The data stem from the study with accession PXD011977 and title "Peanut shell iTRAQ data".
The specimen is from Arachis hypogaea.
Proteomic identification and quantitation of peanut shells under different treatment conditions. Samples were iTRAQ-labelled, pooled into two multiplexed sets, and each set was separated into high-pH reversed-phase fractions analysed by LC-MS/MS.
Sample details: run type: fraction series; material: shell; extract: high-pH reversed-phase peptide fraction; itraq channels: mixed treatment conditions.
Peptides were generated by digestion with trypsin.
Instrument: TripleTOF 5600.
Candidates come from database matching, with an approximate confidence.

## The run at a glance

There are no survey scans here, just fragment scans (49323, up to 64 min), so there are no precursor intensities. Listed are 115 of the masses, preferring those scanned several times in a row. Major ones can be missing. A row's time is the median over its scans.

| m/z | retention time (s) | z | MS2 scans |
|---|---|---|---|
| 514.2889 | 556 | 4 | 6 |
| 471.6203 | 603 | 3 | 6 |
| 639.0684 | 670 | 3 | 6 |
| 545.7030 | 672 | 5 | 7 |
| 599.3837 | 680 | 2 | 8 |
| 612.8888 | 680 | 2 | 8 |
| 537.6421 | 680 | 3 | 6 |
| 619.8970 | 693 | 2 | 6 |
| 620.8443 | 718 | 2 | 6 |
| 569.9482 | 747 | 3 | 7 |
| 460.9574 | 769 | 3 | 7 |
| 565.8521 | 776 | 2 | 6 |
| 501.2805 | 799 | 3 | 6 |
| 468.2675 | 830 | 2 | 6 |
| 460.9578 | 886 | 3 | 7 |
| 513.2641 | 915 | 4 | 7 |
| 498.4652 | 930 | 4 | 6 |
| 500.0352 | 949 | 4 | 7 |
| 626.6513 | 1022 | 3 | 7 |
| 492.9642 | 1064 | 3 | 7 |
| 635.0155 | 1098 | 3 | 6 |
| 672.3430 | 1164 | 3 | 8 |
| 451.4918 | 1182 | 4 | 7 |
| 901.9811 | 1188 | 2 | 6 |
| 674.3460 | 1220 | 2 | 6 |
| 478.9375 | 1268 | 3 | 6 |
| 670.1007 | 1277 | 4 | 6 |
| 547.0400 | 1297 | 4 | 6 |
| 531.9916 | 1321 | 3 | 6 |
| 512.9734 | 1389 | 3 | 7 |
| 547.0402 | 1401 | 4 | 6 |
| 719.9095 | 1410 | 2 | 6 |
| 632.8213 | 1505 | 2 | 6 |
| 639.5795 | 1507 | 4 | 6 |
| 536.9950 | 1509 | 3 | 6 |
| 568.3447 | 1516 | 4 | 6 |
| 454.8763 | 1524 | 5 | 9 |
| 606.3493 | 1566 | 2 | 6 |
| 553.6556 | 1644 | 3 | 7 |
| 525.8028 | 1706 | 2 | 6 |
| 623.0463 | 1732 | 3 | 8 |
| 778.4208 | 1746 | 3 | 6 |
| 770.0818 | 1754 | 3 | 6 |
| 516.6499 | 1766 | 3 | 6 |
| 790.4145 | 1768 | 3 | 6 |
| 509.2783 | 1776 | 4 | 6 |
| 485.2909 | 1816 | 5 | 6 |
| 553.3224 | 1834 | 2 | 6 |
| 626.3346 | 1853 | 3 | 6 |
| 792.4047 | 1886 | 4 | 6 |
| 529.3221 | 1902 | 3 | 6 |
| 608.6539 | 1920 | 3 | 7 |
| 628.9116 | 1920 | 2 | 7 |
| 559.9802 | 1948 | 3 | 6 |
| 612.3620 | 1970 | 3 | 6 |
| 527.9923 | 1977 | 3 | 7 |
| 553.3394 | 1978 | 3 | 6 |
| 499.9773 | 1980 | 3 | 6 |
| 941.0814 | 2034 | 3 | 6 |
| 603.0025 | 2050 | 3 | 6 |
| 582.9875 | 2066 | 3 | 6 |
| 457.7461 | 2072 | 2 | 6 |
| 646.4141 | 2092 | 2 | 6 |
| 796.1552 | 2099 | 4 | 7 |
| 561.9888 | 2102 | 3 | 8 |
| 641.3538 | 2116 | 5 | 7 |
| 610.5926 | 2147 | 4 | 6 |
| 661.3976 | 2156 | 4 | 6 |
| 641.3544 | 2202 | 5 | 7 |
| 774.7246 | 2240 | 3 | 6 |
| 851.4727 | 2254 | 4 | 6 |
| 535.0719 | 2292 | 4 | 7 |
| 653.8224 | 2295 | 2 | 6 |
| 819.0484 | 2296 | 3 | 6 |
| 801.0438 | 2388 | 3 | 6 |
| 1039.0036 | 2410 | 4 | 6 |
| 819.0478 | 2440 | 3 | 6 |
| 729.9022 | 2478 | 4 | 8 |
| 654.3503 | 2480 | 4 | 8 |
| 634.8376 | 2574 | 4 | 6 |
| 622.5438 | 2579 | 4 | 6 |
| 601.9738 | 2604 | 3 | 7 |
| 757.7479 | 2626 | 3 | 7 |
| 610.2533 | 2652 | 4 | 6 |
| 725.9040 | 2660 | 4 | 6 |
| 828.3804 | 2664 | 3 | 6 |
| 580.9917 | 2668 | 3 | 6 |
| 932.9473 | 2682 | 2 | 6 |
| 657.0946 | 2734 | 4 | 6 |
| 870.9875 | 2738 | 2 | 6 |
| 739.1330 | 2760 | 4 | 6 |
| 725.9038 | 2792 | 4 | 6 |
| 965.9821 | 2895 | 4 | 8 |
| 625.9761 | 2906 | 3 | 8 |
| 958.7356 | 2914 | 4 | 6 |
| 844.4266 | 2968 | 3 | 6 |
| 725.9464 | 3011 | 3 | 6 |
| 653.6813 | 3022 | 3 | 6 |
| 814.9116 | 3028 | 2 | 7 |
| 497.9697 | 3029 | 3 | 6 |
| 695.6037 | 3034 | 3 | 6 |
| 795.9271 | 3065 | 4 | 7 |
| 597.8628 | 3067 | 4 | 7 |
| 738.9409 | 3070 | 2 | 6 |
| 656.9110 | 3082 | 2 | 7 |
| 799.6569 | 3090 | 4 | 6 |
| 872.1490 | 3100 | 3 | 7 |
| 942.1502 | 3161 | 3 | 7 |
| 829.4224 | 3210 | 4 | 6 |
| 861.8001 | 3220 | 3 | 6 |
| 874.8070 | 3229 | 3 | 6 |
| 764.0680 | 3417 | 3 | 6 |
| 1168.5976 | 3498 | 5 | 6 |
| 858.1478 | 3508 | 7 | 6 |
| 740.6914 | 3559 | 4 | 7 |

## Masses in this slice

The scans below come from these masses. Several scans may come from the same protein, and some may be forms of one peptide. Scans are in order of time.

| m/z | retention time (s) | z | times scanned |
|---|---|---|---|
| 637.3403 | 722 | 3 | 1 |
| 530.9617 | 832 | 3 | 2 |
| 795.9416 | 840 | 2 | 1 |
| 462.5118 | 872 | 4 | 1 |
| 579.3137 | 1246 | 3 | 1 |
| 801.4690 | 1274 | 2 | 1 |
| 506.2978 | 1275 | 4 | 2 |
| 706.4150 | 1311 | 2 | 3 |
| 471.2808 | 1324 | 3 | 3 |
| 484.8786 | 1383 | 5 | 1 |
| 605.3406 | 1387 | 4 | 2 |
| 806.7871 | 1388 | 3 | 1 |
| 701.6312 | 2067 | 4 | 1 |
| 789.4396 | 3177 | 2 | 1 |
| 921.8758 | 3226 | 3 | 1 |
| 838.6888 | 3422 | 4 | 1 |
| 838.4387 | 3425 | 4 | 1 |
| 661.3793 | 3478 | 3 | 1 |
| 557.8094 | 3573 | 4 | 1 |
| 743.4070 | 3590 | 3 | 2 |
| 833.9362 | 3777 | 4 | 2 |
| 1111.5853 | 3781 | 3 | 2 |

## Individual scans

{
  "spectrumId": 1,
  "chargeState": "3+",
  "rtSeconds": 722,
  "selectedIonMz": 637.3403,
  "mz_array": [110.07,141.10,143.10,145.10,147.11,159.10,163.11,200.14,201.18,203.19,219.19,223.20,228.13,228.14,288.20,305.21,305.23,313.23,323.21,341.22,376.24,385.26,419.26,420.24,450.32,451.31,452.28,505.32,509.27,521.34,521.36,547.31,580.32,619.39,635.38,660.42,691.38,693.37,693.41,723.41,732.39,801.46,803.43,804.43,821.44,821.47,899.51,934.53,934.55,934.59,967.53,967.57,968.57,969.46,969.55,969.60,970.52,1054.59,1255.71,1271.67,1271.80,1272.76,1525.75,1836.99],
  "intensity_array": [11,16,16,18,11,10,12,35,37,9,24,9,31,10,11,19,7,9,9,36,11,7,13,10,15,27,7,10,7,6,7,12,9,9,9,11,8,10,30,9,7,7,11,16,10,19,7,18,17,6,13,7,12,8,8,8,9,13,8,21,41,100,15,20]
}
Sequence: no reliable match

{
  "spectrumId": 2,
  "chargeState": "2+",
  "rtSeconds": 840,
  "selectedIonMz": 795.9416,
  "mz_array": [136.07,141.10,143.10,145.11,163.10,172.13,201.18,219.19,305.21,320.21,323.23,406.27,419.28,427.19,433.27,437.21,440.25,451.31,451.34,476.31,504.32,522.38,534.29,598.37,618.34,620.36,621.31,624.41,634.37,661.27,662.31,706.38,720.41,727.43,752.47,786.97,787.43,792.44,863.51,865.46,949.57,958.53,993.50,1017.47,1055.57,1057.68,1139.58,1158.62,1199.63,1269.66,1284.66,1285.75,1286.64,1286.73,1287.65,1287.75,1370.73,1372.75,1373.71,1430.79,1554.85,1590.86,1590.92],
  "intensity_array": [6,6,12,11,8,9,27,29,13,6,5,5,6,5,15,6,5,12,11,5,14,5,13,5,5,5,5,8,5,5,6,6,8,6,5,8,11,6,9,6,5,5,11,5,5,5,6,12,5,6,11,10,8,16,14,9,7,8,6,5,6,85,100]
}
Sequence: [+304.2054]-QAMTQEFK[+304.2054]
P(correct): 50%
Identified fragments: 433.27: b1, 451.31: y1, 476.31: a2, 504.32: b2, 598.37: y2, 727.43: y3, 787.43: p-NH3^2+, 993.50: b6, 1158.62: y7

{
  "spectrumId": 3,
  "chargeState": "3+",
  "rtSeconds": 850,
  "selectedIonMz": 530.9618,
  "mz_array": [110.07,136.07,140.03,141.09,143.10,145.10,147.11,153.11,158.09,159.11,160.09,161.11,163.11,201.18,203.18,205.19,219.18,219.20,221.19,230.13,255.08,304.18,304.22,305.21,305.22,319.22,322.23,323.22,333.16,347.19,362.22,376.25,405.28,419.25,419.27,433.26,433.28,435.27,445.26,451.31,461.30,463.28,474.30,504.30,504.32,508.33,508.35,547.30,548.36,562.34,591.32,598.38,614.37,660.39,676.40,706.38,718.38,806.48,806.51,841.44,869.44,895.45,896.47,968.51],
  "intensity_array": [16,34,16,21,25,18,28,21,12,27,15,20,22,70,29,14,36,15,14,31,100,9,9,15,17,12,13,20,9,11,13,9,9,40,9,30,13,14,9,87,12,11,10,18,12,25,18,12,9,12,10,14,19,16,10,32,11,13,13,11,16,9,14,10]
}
Sequence: no confident match

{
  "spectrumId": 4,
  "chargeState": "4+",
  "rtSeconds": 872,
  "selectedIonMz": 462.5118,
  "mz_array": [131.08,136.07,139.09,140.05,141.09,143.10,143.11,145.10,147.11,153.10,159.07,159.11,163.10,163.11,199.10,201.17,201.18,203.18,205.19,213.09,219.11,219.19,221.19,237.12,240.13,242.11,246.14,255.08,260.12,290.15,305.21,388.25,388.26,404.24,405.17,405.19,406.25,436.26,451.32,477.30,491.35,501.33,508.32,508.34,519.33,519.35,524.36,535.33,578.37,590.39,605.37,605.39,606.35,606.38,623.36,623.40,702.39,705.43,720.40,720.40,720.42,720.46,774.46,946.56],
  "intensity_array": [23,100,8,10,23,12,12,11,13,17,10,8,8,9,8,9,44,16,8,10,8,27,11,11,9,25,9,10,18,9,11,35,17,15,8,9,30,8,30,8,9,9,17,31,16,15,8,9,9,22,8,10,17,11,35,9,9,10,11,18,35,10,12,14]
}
Sequence: unknown

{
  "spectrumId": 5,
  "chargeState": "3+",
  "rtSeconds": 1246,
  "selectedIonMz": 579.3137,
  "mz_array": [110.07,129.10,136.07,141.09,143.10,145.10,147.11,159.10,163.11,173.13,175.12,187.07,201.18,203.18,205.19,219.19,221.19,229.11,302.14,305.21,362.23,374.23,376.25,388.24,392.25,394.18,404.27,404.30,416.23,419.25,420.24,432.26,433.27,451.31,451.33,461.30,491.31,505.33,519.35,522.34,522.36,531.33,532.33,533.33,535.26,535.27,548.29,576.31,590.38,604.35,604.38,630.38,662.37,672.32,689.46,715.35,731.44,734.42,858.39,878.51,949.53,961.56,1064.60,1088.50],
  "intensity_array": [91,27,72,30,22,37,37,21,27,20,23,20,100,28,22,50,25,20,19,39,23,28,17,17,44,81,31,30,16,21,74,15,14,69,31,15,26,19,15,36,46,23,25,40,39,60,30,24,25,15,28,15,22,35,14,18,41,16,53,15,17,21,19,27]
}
Sequence: [+304.2054]-DDHDAFTVVIGSR
P(correct): 90%
Identified fragments: 110.07: imm H, 175.12: y1, 302.14: y3-NH3, 305.21: cleaved tag, 392.25: a1, 394.18: b4^2+, 420.24: b1, 432.26: y4, 531.33: y5, 535.27: b2, 672.32: b3, 731.44: y7, 858.39: b5, 878.51: y8, 1088.50: b7-H2O

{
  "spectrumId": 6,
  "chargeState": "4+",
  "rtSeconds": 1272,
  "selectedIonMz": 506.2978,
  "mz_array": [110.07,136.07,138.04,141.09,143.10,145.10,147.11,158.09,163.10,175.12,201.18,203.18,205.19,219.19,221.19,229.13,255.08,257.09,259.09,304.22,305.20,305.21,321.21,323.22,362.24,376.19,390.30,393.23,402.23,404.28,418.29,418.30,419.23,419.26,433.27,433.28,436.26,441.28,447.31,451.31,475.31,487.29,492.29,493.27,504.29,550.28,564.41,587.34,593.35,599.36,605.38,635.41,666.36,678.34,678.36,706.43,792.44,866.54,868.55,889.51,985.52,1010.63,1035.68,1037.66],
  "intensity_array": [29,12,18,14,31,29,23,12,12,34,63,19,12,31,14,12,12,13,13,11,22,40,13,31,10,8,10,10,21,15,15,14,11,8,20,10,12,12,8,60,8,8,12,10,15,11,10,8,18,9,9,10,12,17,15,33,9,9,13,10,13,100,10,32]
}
Sequence: [+304.2054]-QATK[+304.2054]PPIQMPFR
P(correct): 99%
Identified fragments: 158.09: y1-NH3, 175.12: y1, 305.21: cleaved tag, 419.23: y3, 433.27: b1, 487.29: b2-NH3, 493.27: y8^2+, 550.28: y4, 587.34: b3-H2O, 678.34: y5, 985.52: y8, 1037.66: b4

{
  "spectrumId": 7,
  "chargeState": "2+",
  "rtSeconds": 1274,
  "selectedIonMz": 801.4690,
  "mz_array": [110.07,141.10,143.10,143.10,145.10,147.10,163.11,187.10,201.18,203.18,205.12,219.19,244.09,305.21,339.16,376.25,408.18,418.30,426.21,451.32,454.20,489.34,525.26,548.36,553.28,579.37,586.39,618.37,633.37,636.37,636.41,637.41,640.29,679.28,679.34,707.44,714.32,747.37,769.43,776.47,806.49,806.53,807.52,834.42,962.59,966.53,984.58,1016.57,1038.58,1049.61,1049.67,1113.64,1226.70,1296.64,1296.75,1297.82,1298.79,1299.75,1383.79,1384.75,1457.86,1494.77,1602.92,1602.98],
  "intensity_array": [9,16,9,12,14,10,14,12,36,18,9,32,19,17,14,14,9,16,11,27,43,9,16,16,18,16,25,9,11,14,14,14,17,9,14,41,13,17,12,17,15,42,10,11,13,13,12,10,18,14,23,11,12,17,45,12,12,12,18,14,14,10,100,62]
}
Sequence: [+304.2054]-ALEAIYWK[+304.2054]
P(correct): 50%
Identified fragments: 305.21: cleaved tag, 376.25: b1, 451.32: y1, 489.34: b2, 618.37: b3, 637.41: y2, 984.58: y5, 1113.64: y6, 1226.70: y7

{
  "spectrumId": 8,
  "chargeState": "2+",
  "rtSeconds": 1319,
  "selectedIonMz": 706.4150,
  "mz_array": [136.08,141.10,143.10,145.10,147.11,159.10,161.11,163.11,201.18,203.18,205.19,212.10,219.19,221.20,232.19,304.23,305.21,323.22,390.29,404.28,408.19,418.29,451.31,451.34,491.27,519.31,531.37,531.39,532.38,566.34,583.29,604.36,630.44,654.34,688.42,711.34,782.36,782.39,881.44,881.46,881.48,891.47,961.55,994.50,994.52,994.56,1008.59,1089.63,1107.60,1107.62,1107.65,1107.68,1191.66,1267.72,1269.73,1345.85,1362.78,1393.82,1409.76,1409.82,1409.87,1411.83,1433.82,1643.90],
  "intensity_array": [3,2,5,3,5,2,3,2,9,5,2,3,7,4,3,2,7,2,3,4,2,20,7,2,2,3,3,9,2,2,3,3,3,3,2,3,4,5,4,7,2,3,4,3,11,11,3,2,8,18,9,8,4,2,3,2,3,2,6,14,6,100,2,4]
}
Sequence: [+304.2054]-LIVAGASAYSR
P(correct): 99%
Identified fragments: 136.08: imm Y, 305.21: cleaved tag, 408.19: y3-NH3, 418.29: b1, 531.39: b2, 583.29: y5, 630.44: b3, 711.34: y7, 782.39: y8, 881.44: y9, 994.52: y10

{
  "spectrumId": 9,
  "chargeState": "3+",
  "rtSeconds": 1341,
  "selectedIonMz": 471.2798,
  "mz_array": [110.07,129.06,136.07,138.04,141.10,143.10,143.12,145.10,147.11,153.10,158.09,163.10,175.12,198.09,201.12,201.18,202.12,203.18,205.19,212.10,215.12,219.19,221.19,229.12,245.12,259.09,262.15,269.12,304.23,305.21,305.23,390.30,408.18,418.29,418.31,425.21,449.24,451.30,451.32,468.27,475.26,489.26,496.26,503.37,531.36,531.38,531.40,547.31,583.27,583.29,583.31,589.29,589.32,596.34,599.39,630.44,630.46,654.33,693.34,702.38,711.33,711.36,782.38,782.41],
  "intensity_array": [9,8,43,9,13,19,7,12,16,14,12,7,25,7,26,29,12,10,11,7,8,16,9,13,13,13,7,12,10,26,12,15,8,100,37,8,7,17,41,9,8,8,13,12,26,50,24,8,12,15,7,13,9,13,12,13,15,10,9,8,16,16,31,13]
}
The same neutral mass as scan 8, in a different charge state and at about the same time. Recurring here: scan 8's b2, y5, y7 and y8.
Sequence: [+304.2054]-LIVAGASAYSR
P(correct): 99%
Identified fragments: 136.07: imm Y, 158.09: y1-NH3, 175.12: y1, 245.12: y2-NH3, 262.15: y2, 390.30: a1, 408.18: y3-NH3, 425.21: y3, 489.26: y10-NH3^2+, 531.38: b2, 583.29: y5, 630.46: b3, 654.33: y6, 693.34: y7-H2O, 711.33: y7, 782.38: y8

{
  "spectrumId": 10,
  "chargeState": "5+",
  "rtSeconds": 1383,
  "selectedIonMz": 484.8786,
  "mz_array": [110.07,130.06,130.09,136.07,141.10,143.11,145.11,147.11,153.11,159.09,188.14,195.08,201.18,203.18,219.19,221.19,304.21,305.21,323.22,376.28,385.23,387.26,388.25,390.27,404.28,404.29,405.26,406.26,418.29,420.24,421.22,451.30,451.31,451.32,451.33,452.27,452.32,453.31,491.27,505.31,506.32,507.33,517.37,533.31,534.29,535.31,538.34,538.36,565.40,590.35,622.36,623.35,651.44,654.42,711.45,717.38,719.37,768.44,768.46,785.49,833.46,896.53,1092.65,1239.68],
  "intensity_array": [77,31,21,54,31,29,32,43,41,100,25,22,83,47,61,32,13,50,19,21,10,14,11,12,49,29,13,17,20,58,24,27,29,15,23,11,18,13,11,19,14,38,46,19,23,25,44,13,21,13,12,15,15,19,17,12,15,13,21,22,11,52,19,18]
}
Sequence: [+304.2054]-VLHGGQLTEEEAQALSK[+304.2054] with an M+2 precursor
P(correct): 98%
Identified fragments: 110.07: imm H, 305.21: cleaved tag, 376.28: a1, 404.28: b1, 451.32: y1, 505.31: b7^2+, 517.37: b2, 538.34: y2, 651.44: y3, 654.42: b3, 711.45: b4, 768.46: b5, 896.53: b6, 1092.65: b8-H2O, 1239.68: b9

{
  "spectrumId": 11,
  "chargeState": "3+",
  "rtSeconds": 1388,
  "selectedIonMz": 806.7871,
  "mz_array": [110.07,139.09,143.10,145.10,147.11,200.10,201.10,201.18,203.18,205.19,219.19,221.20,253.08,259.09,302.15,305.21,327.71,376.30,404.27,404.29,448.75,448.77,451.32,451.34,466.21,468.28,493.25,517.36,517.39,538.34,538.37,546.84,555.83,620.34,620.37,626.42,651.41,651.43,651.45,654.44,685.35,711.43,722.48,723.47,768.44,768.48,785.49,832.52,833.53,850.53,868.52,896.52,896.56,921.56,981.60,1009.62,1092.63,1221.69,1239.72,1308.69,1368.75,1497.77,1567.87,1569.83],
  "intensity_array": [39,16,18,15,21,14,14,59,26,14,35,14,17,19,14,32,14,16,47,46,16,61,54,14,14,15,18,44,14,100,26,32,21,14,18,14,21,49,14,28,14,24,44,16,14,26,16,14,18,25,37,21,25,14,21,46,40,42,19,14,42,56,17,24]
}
Sequence: [+304.2054]-VLHGGQLTEEEAQALSK[+304.2054]
P(correct): 99%
Identified fragments: 110.07: imm H, 200.10: internal AQ, 259.09: internal EE, 327.71: b3^2+, 404.29: b1, 448.77: b6^2+, 451.32: y1, 517.36: b2, 538.34: y2, 555.83: b8^2+, 651.43: y3, 722.48: y4, 768.48: b5, 832.52: y5-H2O, 850.53: y5, 868.52: a6, 896.52: b6, 921.56: y6, 1009.62: b7, 1092.63: b8-H2O, 1221.69: b9-H2O, 1239.72: b9, 1308.69: y9, 1368.75: b10, 1497.77: b11

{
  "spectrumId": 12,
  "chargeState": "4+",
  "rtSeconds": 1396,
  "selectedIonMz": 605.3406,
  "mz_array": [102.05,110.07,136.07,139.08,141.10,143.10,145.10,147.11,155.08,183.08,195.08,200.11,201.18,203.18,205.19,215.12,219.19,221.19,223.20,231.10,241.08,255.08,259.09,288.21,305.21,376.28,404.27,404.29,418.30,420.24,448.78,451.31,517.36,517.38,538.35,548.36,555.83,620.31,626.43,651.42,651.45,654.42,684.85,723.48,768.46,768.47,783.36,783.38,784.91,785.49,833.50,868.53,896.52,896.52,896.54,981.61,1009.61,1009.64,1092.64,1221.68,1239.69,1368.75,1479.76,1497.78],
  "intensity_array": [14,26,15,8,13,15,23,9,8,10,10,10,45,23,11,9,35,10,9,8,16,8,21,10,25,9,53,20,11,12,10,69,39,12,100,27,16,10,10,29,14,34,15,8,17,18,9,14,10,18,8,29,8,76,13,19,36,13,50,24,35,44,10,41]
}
Same neutral mass as scan 11, in a different charge state and at about the same time. Recurring here: that scan's b7, b8^2+, b9, b10, b11, y1, y2 and y3.
Sequence: [+304.2054]-VLHGGQLTEEEAQALSK[+304.2054]
P(correct): 99%
Identified fragments: 102.05: imm E, 110.07: imm H, 241.08: internal EE-H2O, 259.09: internal EE, 305.21: cleaved tag, 376.28: a1, 404.27: b1, 451.31: y1, 517.36: b2, 538.35: y2, 555.83: b8^2+, 626.43: a3, 651.42: y3, 654.42: b3, 768.47: b5, 784.91: b12^2+, 833.50: y5-NH3, 868.53: a6, 896.52: b6, 981.61: a7, 1009.61: b7, 1092.64: b8-H2O, 1221.68: b9-H2O, 1239.69: b9, 1368.75: b10, 1479.76: b11-H2O, 1497.78: b11

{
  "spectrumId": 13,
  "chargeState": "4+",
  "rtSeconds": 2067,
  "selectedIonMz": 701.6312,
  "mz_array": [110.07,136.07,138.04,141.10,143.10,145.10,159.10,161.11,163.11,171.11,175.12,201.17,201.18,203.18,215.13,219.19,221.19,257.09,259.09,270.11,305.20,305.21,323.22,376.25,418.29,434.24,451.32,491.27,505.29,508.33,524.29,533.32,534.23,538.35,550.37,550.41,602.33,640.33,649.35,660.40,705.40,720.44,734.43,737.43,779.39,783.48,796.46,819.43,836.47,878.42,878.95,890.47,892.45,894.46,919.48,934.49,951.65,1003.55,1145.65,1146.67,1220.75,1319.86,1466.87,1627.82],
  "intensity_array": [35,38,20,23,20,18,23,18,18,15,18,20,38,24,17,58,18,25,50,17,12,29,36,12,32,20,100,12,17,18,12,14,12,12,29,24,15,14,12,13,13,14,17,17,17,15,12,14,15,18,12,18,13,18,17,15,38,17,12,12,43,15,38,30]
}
Sequence: [+304.2054]-ADAEQALLHMDGAQIDGNVVK[+304.2054]
P(correct): 40%
Identified fragments: 110.07: imm H, 305.21: cleaved tag, 376.25: b1, 451.32: y1, 491.27: b2, 819.43: b5, 878.42: b14^2+, 1003.55: b7, 1627.82: b13

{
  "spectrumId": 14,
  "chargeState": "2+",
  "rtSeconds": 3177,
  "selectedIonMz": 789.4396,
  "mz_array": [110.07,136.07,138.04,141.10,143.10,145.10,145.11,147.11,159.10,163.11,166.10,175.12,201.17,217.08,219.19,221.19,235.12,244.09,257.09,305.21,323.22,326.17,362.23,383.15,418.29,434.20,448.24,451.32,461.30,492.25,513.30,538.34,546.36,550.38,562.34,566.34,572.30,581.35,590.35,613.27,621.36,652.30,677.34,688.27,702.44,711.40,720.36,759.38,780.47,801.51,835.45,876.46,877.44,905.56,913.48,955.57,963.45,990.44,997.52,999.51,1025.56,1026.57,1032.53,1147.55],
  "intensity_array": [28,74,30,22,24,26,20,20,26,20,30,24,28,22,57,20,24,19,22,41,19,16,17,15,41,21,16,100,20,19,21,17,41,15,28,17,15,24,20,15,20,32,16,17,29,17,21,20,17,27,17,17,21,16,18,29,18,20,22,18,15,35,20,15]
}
Sequence: no confident match

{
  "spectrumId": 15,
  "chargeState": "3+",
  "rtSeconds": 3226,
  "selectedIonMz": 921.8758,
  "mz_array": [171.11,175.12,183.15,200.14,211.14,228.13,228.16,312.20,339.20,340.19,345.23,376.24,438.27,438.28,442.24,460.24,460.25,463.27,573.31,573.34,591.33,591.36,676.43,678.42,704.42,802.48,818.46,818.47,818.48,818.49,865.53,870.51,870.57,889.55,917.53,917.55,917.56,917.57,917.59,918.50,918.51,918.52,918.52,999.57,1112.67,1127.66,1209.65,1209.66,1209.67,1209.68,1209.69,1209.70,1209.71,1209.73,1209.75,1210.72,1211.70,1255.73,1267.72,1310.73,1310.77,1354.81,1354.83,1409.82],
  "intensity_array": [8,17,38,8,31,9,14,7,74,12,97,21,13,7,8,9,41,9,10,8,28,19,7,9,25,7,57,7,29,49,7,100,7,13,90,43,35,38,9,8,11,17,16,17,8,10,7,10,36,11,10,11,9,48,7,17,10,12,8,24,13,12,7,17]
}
Sequence: [+304.2054]-ASQLNVPLQVVTPLEPSLLN[+0.9840]GLR
P(correct): 99%
Identified fragments: 175.12: y1, 339.20: internal PLQ, 340.19: internal PLE, 345.23: y3, 376.24: b1, 442.24: y4-H2O, 460.25: y4, 463.27: b2, 573.34: y5, 591.33: b3, 676.43: a4, 704.42: b4, 818.47: b5, 870.51: y8, 889.55: a6, 917.53: b6, 1127.66: b8, 1209.68: y11, 1255.73: b9, 1310.73: y12, 1354.81: b10, 1409.82: y13

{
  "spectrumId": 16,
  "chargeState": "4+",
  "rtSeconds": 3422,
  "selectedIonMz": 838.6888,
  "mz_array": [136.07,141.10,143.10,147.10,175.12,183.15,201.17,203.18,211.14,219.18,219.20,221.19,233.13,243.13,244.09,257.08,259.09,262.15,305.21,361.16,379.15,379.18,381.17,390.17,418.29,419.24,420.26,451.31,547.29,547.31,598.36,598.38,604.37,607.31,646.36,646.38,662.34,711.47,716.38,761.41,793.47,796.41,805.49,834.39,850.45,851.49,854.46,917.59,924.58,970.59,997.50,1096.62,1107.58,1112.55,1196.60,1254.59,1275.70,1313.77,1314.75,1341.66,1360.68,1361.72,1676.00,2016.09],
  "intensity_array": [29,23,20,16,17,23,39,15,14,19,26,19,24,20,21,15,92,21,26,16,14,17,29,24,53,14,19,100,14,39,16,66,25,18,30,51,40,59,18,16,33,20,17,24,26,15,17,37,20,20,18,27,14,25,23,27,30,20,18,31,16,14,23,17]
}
Sequence: [+304.2054]-NQVFGFDTFFVTSQDPYEGGVLFK[+304.2054] with an M+1 precursor
P(correct): 85%
Identified fragments: 244.09: internal EGG, 390.17: internal PYE, 451.31: y1, 547.31: b2, 598.38: y2, 646.38: b3, 711.47: y3, 850.45: b5, 924.58: y6, 1112.55: b7, 1360.68: b9

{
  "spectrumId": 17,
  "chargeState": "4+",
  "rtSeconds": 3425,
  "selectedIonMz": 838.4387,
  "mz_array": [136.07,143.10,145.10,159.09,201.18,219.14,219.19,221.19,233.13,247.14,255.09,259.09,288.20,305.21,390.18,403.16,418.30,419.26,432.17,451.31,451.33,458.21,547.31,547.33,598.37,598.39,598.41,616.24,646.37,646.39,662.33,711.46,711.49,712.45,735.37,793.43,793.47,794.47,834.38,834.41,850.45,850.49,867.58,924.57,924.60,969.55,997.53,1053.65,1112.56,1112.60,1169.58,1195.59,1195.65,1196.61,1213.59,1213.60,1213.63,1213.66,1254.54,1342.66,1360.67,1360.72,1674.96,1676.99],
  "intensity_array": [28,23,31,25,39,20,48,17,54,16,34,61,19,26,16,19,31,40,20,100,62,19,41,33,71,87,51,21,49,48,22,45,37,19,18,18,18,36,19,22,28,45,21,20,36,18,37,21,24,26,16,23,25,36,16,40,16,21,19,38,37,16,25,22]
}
Sequence: [+304.2054]-NQVFGFDTFFVTSQDPYEGGVLFK[+304.2054]
P(correct): 90%
Identified fragments: 136.07: imm Y, 305.21: cleaved tag, 419.26: b1, 451.31: y1, 547.31: b2, 598.39: y2, 646.39: b3, 711.46: y3, 793.43: b4, 850.45: b5, 924.57: y6, 997.53: b6, 1112.56: b7, 1195.59: b8-H2O, 1213.63: b8, 1342.66: b9-H2O, 1360.67: b9

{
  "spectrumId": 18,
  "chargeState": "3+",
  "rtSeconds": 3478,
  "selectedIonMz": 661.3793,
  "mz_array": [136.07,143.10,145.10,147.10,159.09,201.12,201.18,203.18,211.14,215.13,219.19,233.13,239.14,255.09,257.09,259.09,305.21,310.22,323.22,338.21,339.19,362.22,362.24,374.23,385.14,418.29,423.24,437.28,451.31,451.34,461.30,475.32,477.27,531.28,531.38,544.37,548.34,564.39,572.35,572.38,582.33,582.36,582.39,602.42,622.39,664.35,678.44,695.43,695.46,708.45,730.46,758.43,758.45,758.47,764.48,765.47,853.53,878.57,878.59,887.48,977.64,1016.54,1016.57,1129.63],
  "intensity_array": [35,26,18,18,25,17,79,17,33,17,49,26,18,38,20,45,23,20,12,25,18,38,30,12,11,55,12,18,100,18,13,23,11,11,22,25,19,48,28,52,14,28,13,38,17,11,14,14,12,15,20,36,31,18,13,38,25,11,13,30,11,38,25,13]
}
Sequence: [+304.2054]-GPLWEEISALMK[+304.2054]
P(correct): 99%
Identified fragments: 305.21: cleaved tag, 362.24: b1, 451.31: y1, 544.37: a3, 572.38: b3, 582.36: y2, 695.46: y3, 730.46: a4, 758.45: b4, 853.53: y5, 887.48: b5, 1016.54: b6, 1129.63: b7

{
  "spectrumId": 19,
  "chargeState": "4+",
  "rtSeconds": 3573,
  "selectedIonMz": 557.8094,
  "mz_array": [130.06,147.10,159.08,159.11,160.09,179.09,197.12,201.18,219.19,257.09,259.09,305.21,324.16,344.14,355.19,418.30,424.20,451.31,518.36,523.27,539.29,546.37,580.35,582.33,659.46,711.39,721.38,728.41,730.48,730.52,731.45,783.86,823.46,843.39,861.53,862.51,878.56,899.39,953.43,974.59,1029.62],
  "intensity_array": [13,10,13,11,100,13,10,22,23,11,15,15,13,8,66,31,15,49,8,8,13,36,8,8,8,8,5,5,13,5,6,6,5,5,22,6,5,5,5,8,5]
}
Sequence: [+304.2054]-LQLAMLWDEIMEK[+304.2054]
P(correct): 98%
Identified fragments: 305.21: cleaved tag, 418.30: b1, 518.36: a2, 546.37: b2, 711.39: y3, 730.48: b4, 861.53: b5, 974.59: b6

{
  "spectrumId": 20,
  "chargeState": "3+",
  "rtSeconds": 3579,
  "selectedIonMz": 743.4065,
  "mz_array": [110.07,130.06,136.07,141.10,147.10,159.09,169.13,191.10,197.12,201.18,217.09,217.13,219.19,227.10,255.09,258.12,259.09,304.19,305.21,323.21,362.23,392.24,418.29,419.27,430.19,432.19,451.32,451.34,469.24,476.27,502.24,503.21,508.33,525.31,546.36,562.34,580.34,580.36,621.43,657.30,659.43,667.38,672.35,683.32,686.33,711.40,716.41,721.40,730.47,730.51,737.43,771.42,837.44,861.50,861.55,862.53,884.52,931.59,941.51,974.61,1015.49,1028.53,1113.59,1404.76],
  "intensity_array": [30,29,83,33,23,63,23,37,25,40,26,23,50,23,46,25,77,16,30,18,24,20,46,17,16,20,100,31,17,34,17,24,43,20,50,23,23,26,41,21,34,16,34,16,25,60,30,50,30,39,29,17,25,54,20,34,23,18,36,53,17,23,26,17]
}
The same neutral mass as scan 19, in a different charge state and at about the same time. The peaks in common include scan 19's b1, b2, b4, b6 and y3.
Sequence: [+304.2054]-LQLAMLWDEIMEK[+304.2054]
P(correct): 99%
Identified fragments: 418.29: b1, 451.32: y1, 546.36: b2, 562.34: y2-H2O, 580.36: y2, 659.43: b3, 711.40: y3, 730.47: b4, 861.50: b5, 974.61: b6, 1404.76: b9

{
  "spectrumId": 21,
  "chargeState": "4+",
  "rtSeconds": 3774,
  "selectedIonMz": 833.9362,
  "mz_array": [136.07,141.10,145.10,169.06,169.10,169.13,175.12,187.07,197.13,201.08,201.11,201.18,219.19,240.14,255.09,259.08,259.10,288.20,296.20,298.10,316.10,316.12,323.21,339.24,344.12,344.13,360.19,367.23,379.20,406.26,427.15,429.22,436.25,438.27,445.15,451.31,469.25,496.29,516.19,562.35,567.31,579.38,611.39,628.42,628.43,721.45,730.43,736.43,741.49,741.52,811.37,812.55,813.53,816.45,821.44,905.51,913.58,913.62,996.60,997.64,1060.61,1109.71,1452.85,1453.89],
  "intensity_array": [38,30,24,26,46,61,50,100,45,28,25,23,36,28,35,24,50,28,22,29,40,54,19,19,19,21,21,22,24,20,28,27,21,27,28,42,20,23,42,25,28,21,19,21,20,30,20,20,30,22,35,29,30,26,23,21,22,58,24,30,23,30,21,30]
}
Sequence: [+42.0106]-SGEEAPVVAAEPVAPAIGEPMDIM[+15.9949]TALQLVLR
P(correct): 85%
Identified fragments: 169.06: b2-H2O, 175.12: y1, 187.07: b2, 240.14: internal APA, 288.20: y2, 296.20: internal PVV, 298.10: b3-H2O, 316.12: b3, 367.23: internal APVV, 427.15: b4-H2O, 436.25: internal PVAPA, 445.15: b4, 516.19: b5, 567.31: internal PVVAAE, 611.39: y5-NH3, 628.42: y5, 741.49: y6, 811.37: b8, 812.55: y7, 913.58: y8, 1060.61: y9

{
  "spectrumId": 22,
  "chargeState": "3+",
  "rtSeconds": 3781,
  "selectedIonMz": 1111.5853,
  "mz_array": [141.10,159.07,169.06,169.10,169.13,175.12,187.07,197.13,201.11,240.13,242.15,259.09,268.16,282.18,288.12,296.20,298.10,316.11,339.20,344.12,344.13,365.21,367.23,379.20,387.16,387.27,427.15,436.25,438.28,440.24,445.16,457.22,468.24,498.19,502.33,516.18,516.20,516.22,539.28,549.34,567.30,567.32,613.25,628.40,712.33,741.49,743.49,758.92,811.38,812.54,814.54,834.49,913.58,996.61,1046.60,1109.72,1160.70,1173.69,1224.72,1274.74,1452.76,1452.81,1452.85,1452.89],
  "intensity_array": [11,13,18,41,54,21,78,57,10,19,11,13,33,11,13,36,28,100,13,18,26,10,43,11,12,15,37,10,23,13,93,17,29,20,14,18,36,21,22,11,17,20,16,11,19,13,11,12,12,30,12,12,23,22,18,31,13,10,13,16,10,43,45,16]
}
The same neutral mass as scan 21, at another charge and at about the same time. Recurring here: that scan's b3, b4, b5, b8, y1, y6, y7 and y8.
Sequence: [+42.0106]-SGEEAPVVAAEPVAPAIGEPMDIM[+15.9949]TALQLVLR
P(correct): 80%
Other possibilities: [+42.0106]-SGEEAPVVAAEPVAPAIGEPM[+15.9949]DIMTALQLVLR - 10%
The doubt is over which residue is modified.
Identified fragments for the leading candidate: 159.07: a2, 175.12: y1, 187.07: b2, 268.16: internal APV, 288.12: a3, 296.20: internal PVV, 298.10: b3-H2O, 316.11: b3, 339.20: internal VAPA, 367.23: internal APVV, 387.27: y3, 427.15: b4-H2O, 436.25: internal PVAPA, 445.16: b4, 498.19: b5-H2O, 516.20: b5, 549.34: internal PVAPAI, 613.25: b6, 712.33: b7, 741.49: y6, 758.92: y13^2+, 811.38: b8, 812.54: y7, 913.58: y8, 1173.69: y10

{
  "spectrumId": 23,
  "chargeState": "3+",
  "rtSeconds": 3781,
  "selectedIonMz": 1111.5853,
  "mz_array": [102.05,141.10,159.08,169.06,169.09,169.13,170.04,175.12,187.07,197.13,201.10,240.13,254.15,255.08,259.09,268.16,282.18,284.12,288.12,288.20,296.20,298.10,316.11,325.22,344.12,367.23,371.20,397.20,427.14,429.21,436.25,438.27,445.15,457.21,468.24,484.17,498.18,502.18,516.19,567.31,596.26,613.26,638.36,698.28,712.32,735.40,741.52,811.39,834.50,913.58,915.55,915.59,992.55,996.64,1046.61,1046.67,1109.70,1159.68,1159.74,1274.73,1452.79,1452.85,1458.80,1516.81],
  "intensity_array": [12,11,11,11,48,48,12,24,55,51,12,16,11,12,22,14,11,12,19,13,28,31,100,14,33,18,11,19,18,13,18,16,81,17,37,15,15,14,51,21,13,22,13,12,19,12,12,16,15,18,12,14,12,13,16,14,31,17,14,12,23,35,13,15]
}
Same neutral mass as scan 21, at another charge and at about the same time. Recurring here: scan 21's b2, b3, b4, b5, y1, y2 and y8.
Sequence: [+42.0106]-SGEEAPVVAAEPVAPAIGEPMDIM[+15.9949]TALQLVLR
P(correct): 60%
Other possibilities: [+42.0106]-SGEEAPVVAAEPVAPAIGEPM[+15.9949]DIMTALQLVLR - 30%
The doubt is over which residue is modified.
Identified fragments for the leading candidate: 102.05: a1, 159.08: a2, 169.06: b2-H2O, 175.12: y1, 187.07: b2, 240.13: internal APA, 268.16: internal APV, 282.18: internal PAI, 288.12: a3, 288.20: y2, 298.10: b3-H2O, 316.11: b3, 344.12: internal PMD, 427.14: b4-H2O, 436.25: internal PVAPA, 438.27: internal PVVAA, 445.15: b4, 457.21: internal PMDI, 468.24: internal PAIGE, 498.18: b5-H2O, 516.19: b5, 567.31: internal PVVAAE, 712.32: b7, 811.39: b8, 913.58: y8, 992.55: y18^2+, 1109.70: y10-CH4SO, 1516.81: y13

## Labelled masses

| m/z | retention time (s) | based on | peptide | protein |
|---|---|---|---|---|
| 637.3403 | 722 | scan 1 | not assigned | - |
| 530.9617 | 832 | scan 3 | not assigned | - |
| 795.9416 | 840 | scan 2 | [+304.2054]-QAMTQEFK[+304.2054] (uncertain) | Serine hydroxymethyltransferase (A0A444Y9V9), if the peptide is right |
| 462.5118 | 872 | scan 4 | not assigned | - |
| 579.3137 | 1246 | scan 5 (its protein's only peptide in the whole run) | [+304.2054]-DDHDAFTVVIGSR | ABC transporter domain-containing protein (A0A445EQ51) (rests on one peptide) |
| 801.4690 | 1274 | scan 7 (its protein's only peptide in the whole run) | [+304.2054]-ALEAIYWK[+304.2054] (uncertain) | RNase H type-1 domain-containing protein (A0A445BM27), if the peptide is right (rests on one peptide) |
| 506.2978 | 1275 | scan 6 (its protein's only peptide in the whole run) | [+304.2054]-QATK[+304.2054]PPIQMPFR | Uncharacterized protein (A0A444YFW6) (rests on one peptide) |
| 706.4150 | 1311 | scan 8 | [+304.2054]-LIVAGASAYSR | Serine hydroxymethyltransferase (A0A444Y9V9) |
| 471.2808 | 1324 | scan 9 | [+304.2054]-LIVAGASAYSR | Serine hydroxymethyltransferase (A0A444Y9V9) |
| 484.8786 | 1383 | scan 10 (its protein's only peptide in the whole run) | [+304.2054]-VLHGGQLTEEEAQALSK[+304.2054] with an M+2 precursor | DUF4057 domain-containing protein (A0A445B915) (rests on one peptide) |
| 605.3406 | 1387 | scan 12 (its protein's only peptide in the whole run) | [+304.2054]-VLHGGQLTEEEAQALSK[+304.2054] | DUF4057 domain-containing protein (A0A445B915) (rests on one peptide) |
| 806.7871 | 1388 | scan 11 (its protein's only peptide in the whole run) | [+304.2054]-VLHGGQLTEEEAQALSK[+304.2054] | DUF4057 domain-containing protein (A0A445B915) (rests on one peptide) |
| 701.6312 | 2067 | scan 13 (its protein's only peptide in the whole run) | [+304.2054]-ADAEQALLHMDGAQIDGNVVK[+304.2054] (only a guess) | RRM domain-containing protein (A0A445CH82), if the peptide is right (rests on one peptide) |
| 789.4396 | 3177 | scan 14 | not assigned | - |
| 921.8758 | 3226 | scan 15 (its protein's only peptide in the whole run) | [+304.2054]-ASQLNVPLQVVTPLEPSLLN[+0.9840]GLR | Folylpolyglutamate synthase (A0A444YCZ4) (rests on one peptide) |
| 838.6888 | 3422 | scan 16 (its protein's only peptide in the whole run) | [+304.2054]-NQVFGFDTFFVTSQDPYEGGVLFK[+304.2054] with an M+1 precursor | Peptidase M50 domain-containing protein (A0A445C5N7) (rests on one peptide) |
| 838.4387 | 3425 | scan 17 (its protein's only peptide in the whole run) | [+304.2054]-NQVFGFDTFFVTSQDPYEGGVLFK[+304.2054] | Peptidase M50 domain-containing protein (A0A445C5N7) (rests on one peptide) |
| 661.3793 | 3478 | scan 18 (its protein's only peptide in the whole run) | [+304.2054]-GPLWEEISALMK[+304.2054] | Myb-like domain-containing protein (A0A445CYI4) (rests on one peptide) |
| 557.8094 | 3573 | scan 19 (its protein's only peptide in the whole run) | [+304.2054]-LQLAMLWDEIMEK[+304.2054] | Uncharacterized protein (A0A445D0E9) (rests on one peptide) |
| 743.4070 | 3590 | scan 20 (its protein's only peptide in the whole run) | [+304.2054]-LQLAMLWDEIMEK[+304.2054] | Uncharacterized protein (A0A445D0E9) (rests on one peptide) |
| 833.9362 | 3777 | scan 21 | [+42.0106]-SGEEAPVVAAEPVAPAIGEPMDIM[+15.9949]TALQLVLR | a variant or close relative of 40S ribosomal protein S12 (A0A444XBV0) |
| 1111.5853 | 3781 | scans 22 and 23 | [+42.0106]-SGEEAPVVAAEPVAPAIGEPMDIM[+15.9949]TALQLVLR (site uncertain) | a variant or close relative of 40S ribosomal protein S12 (A0A444XBV0) |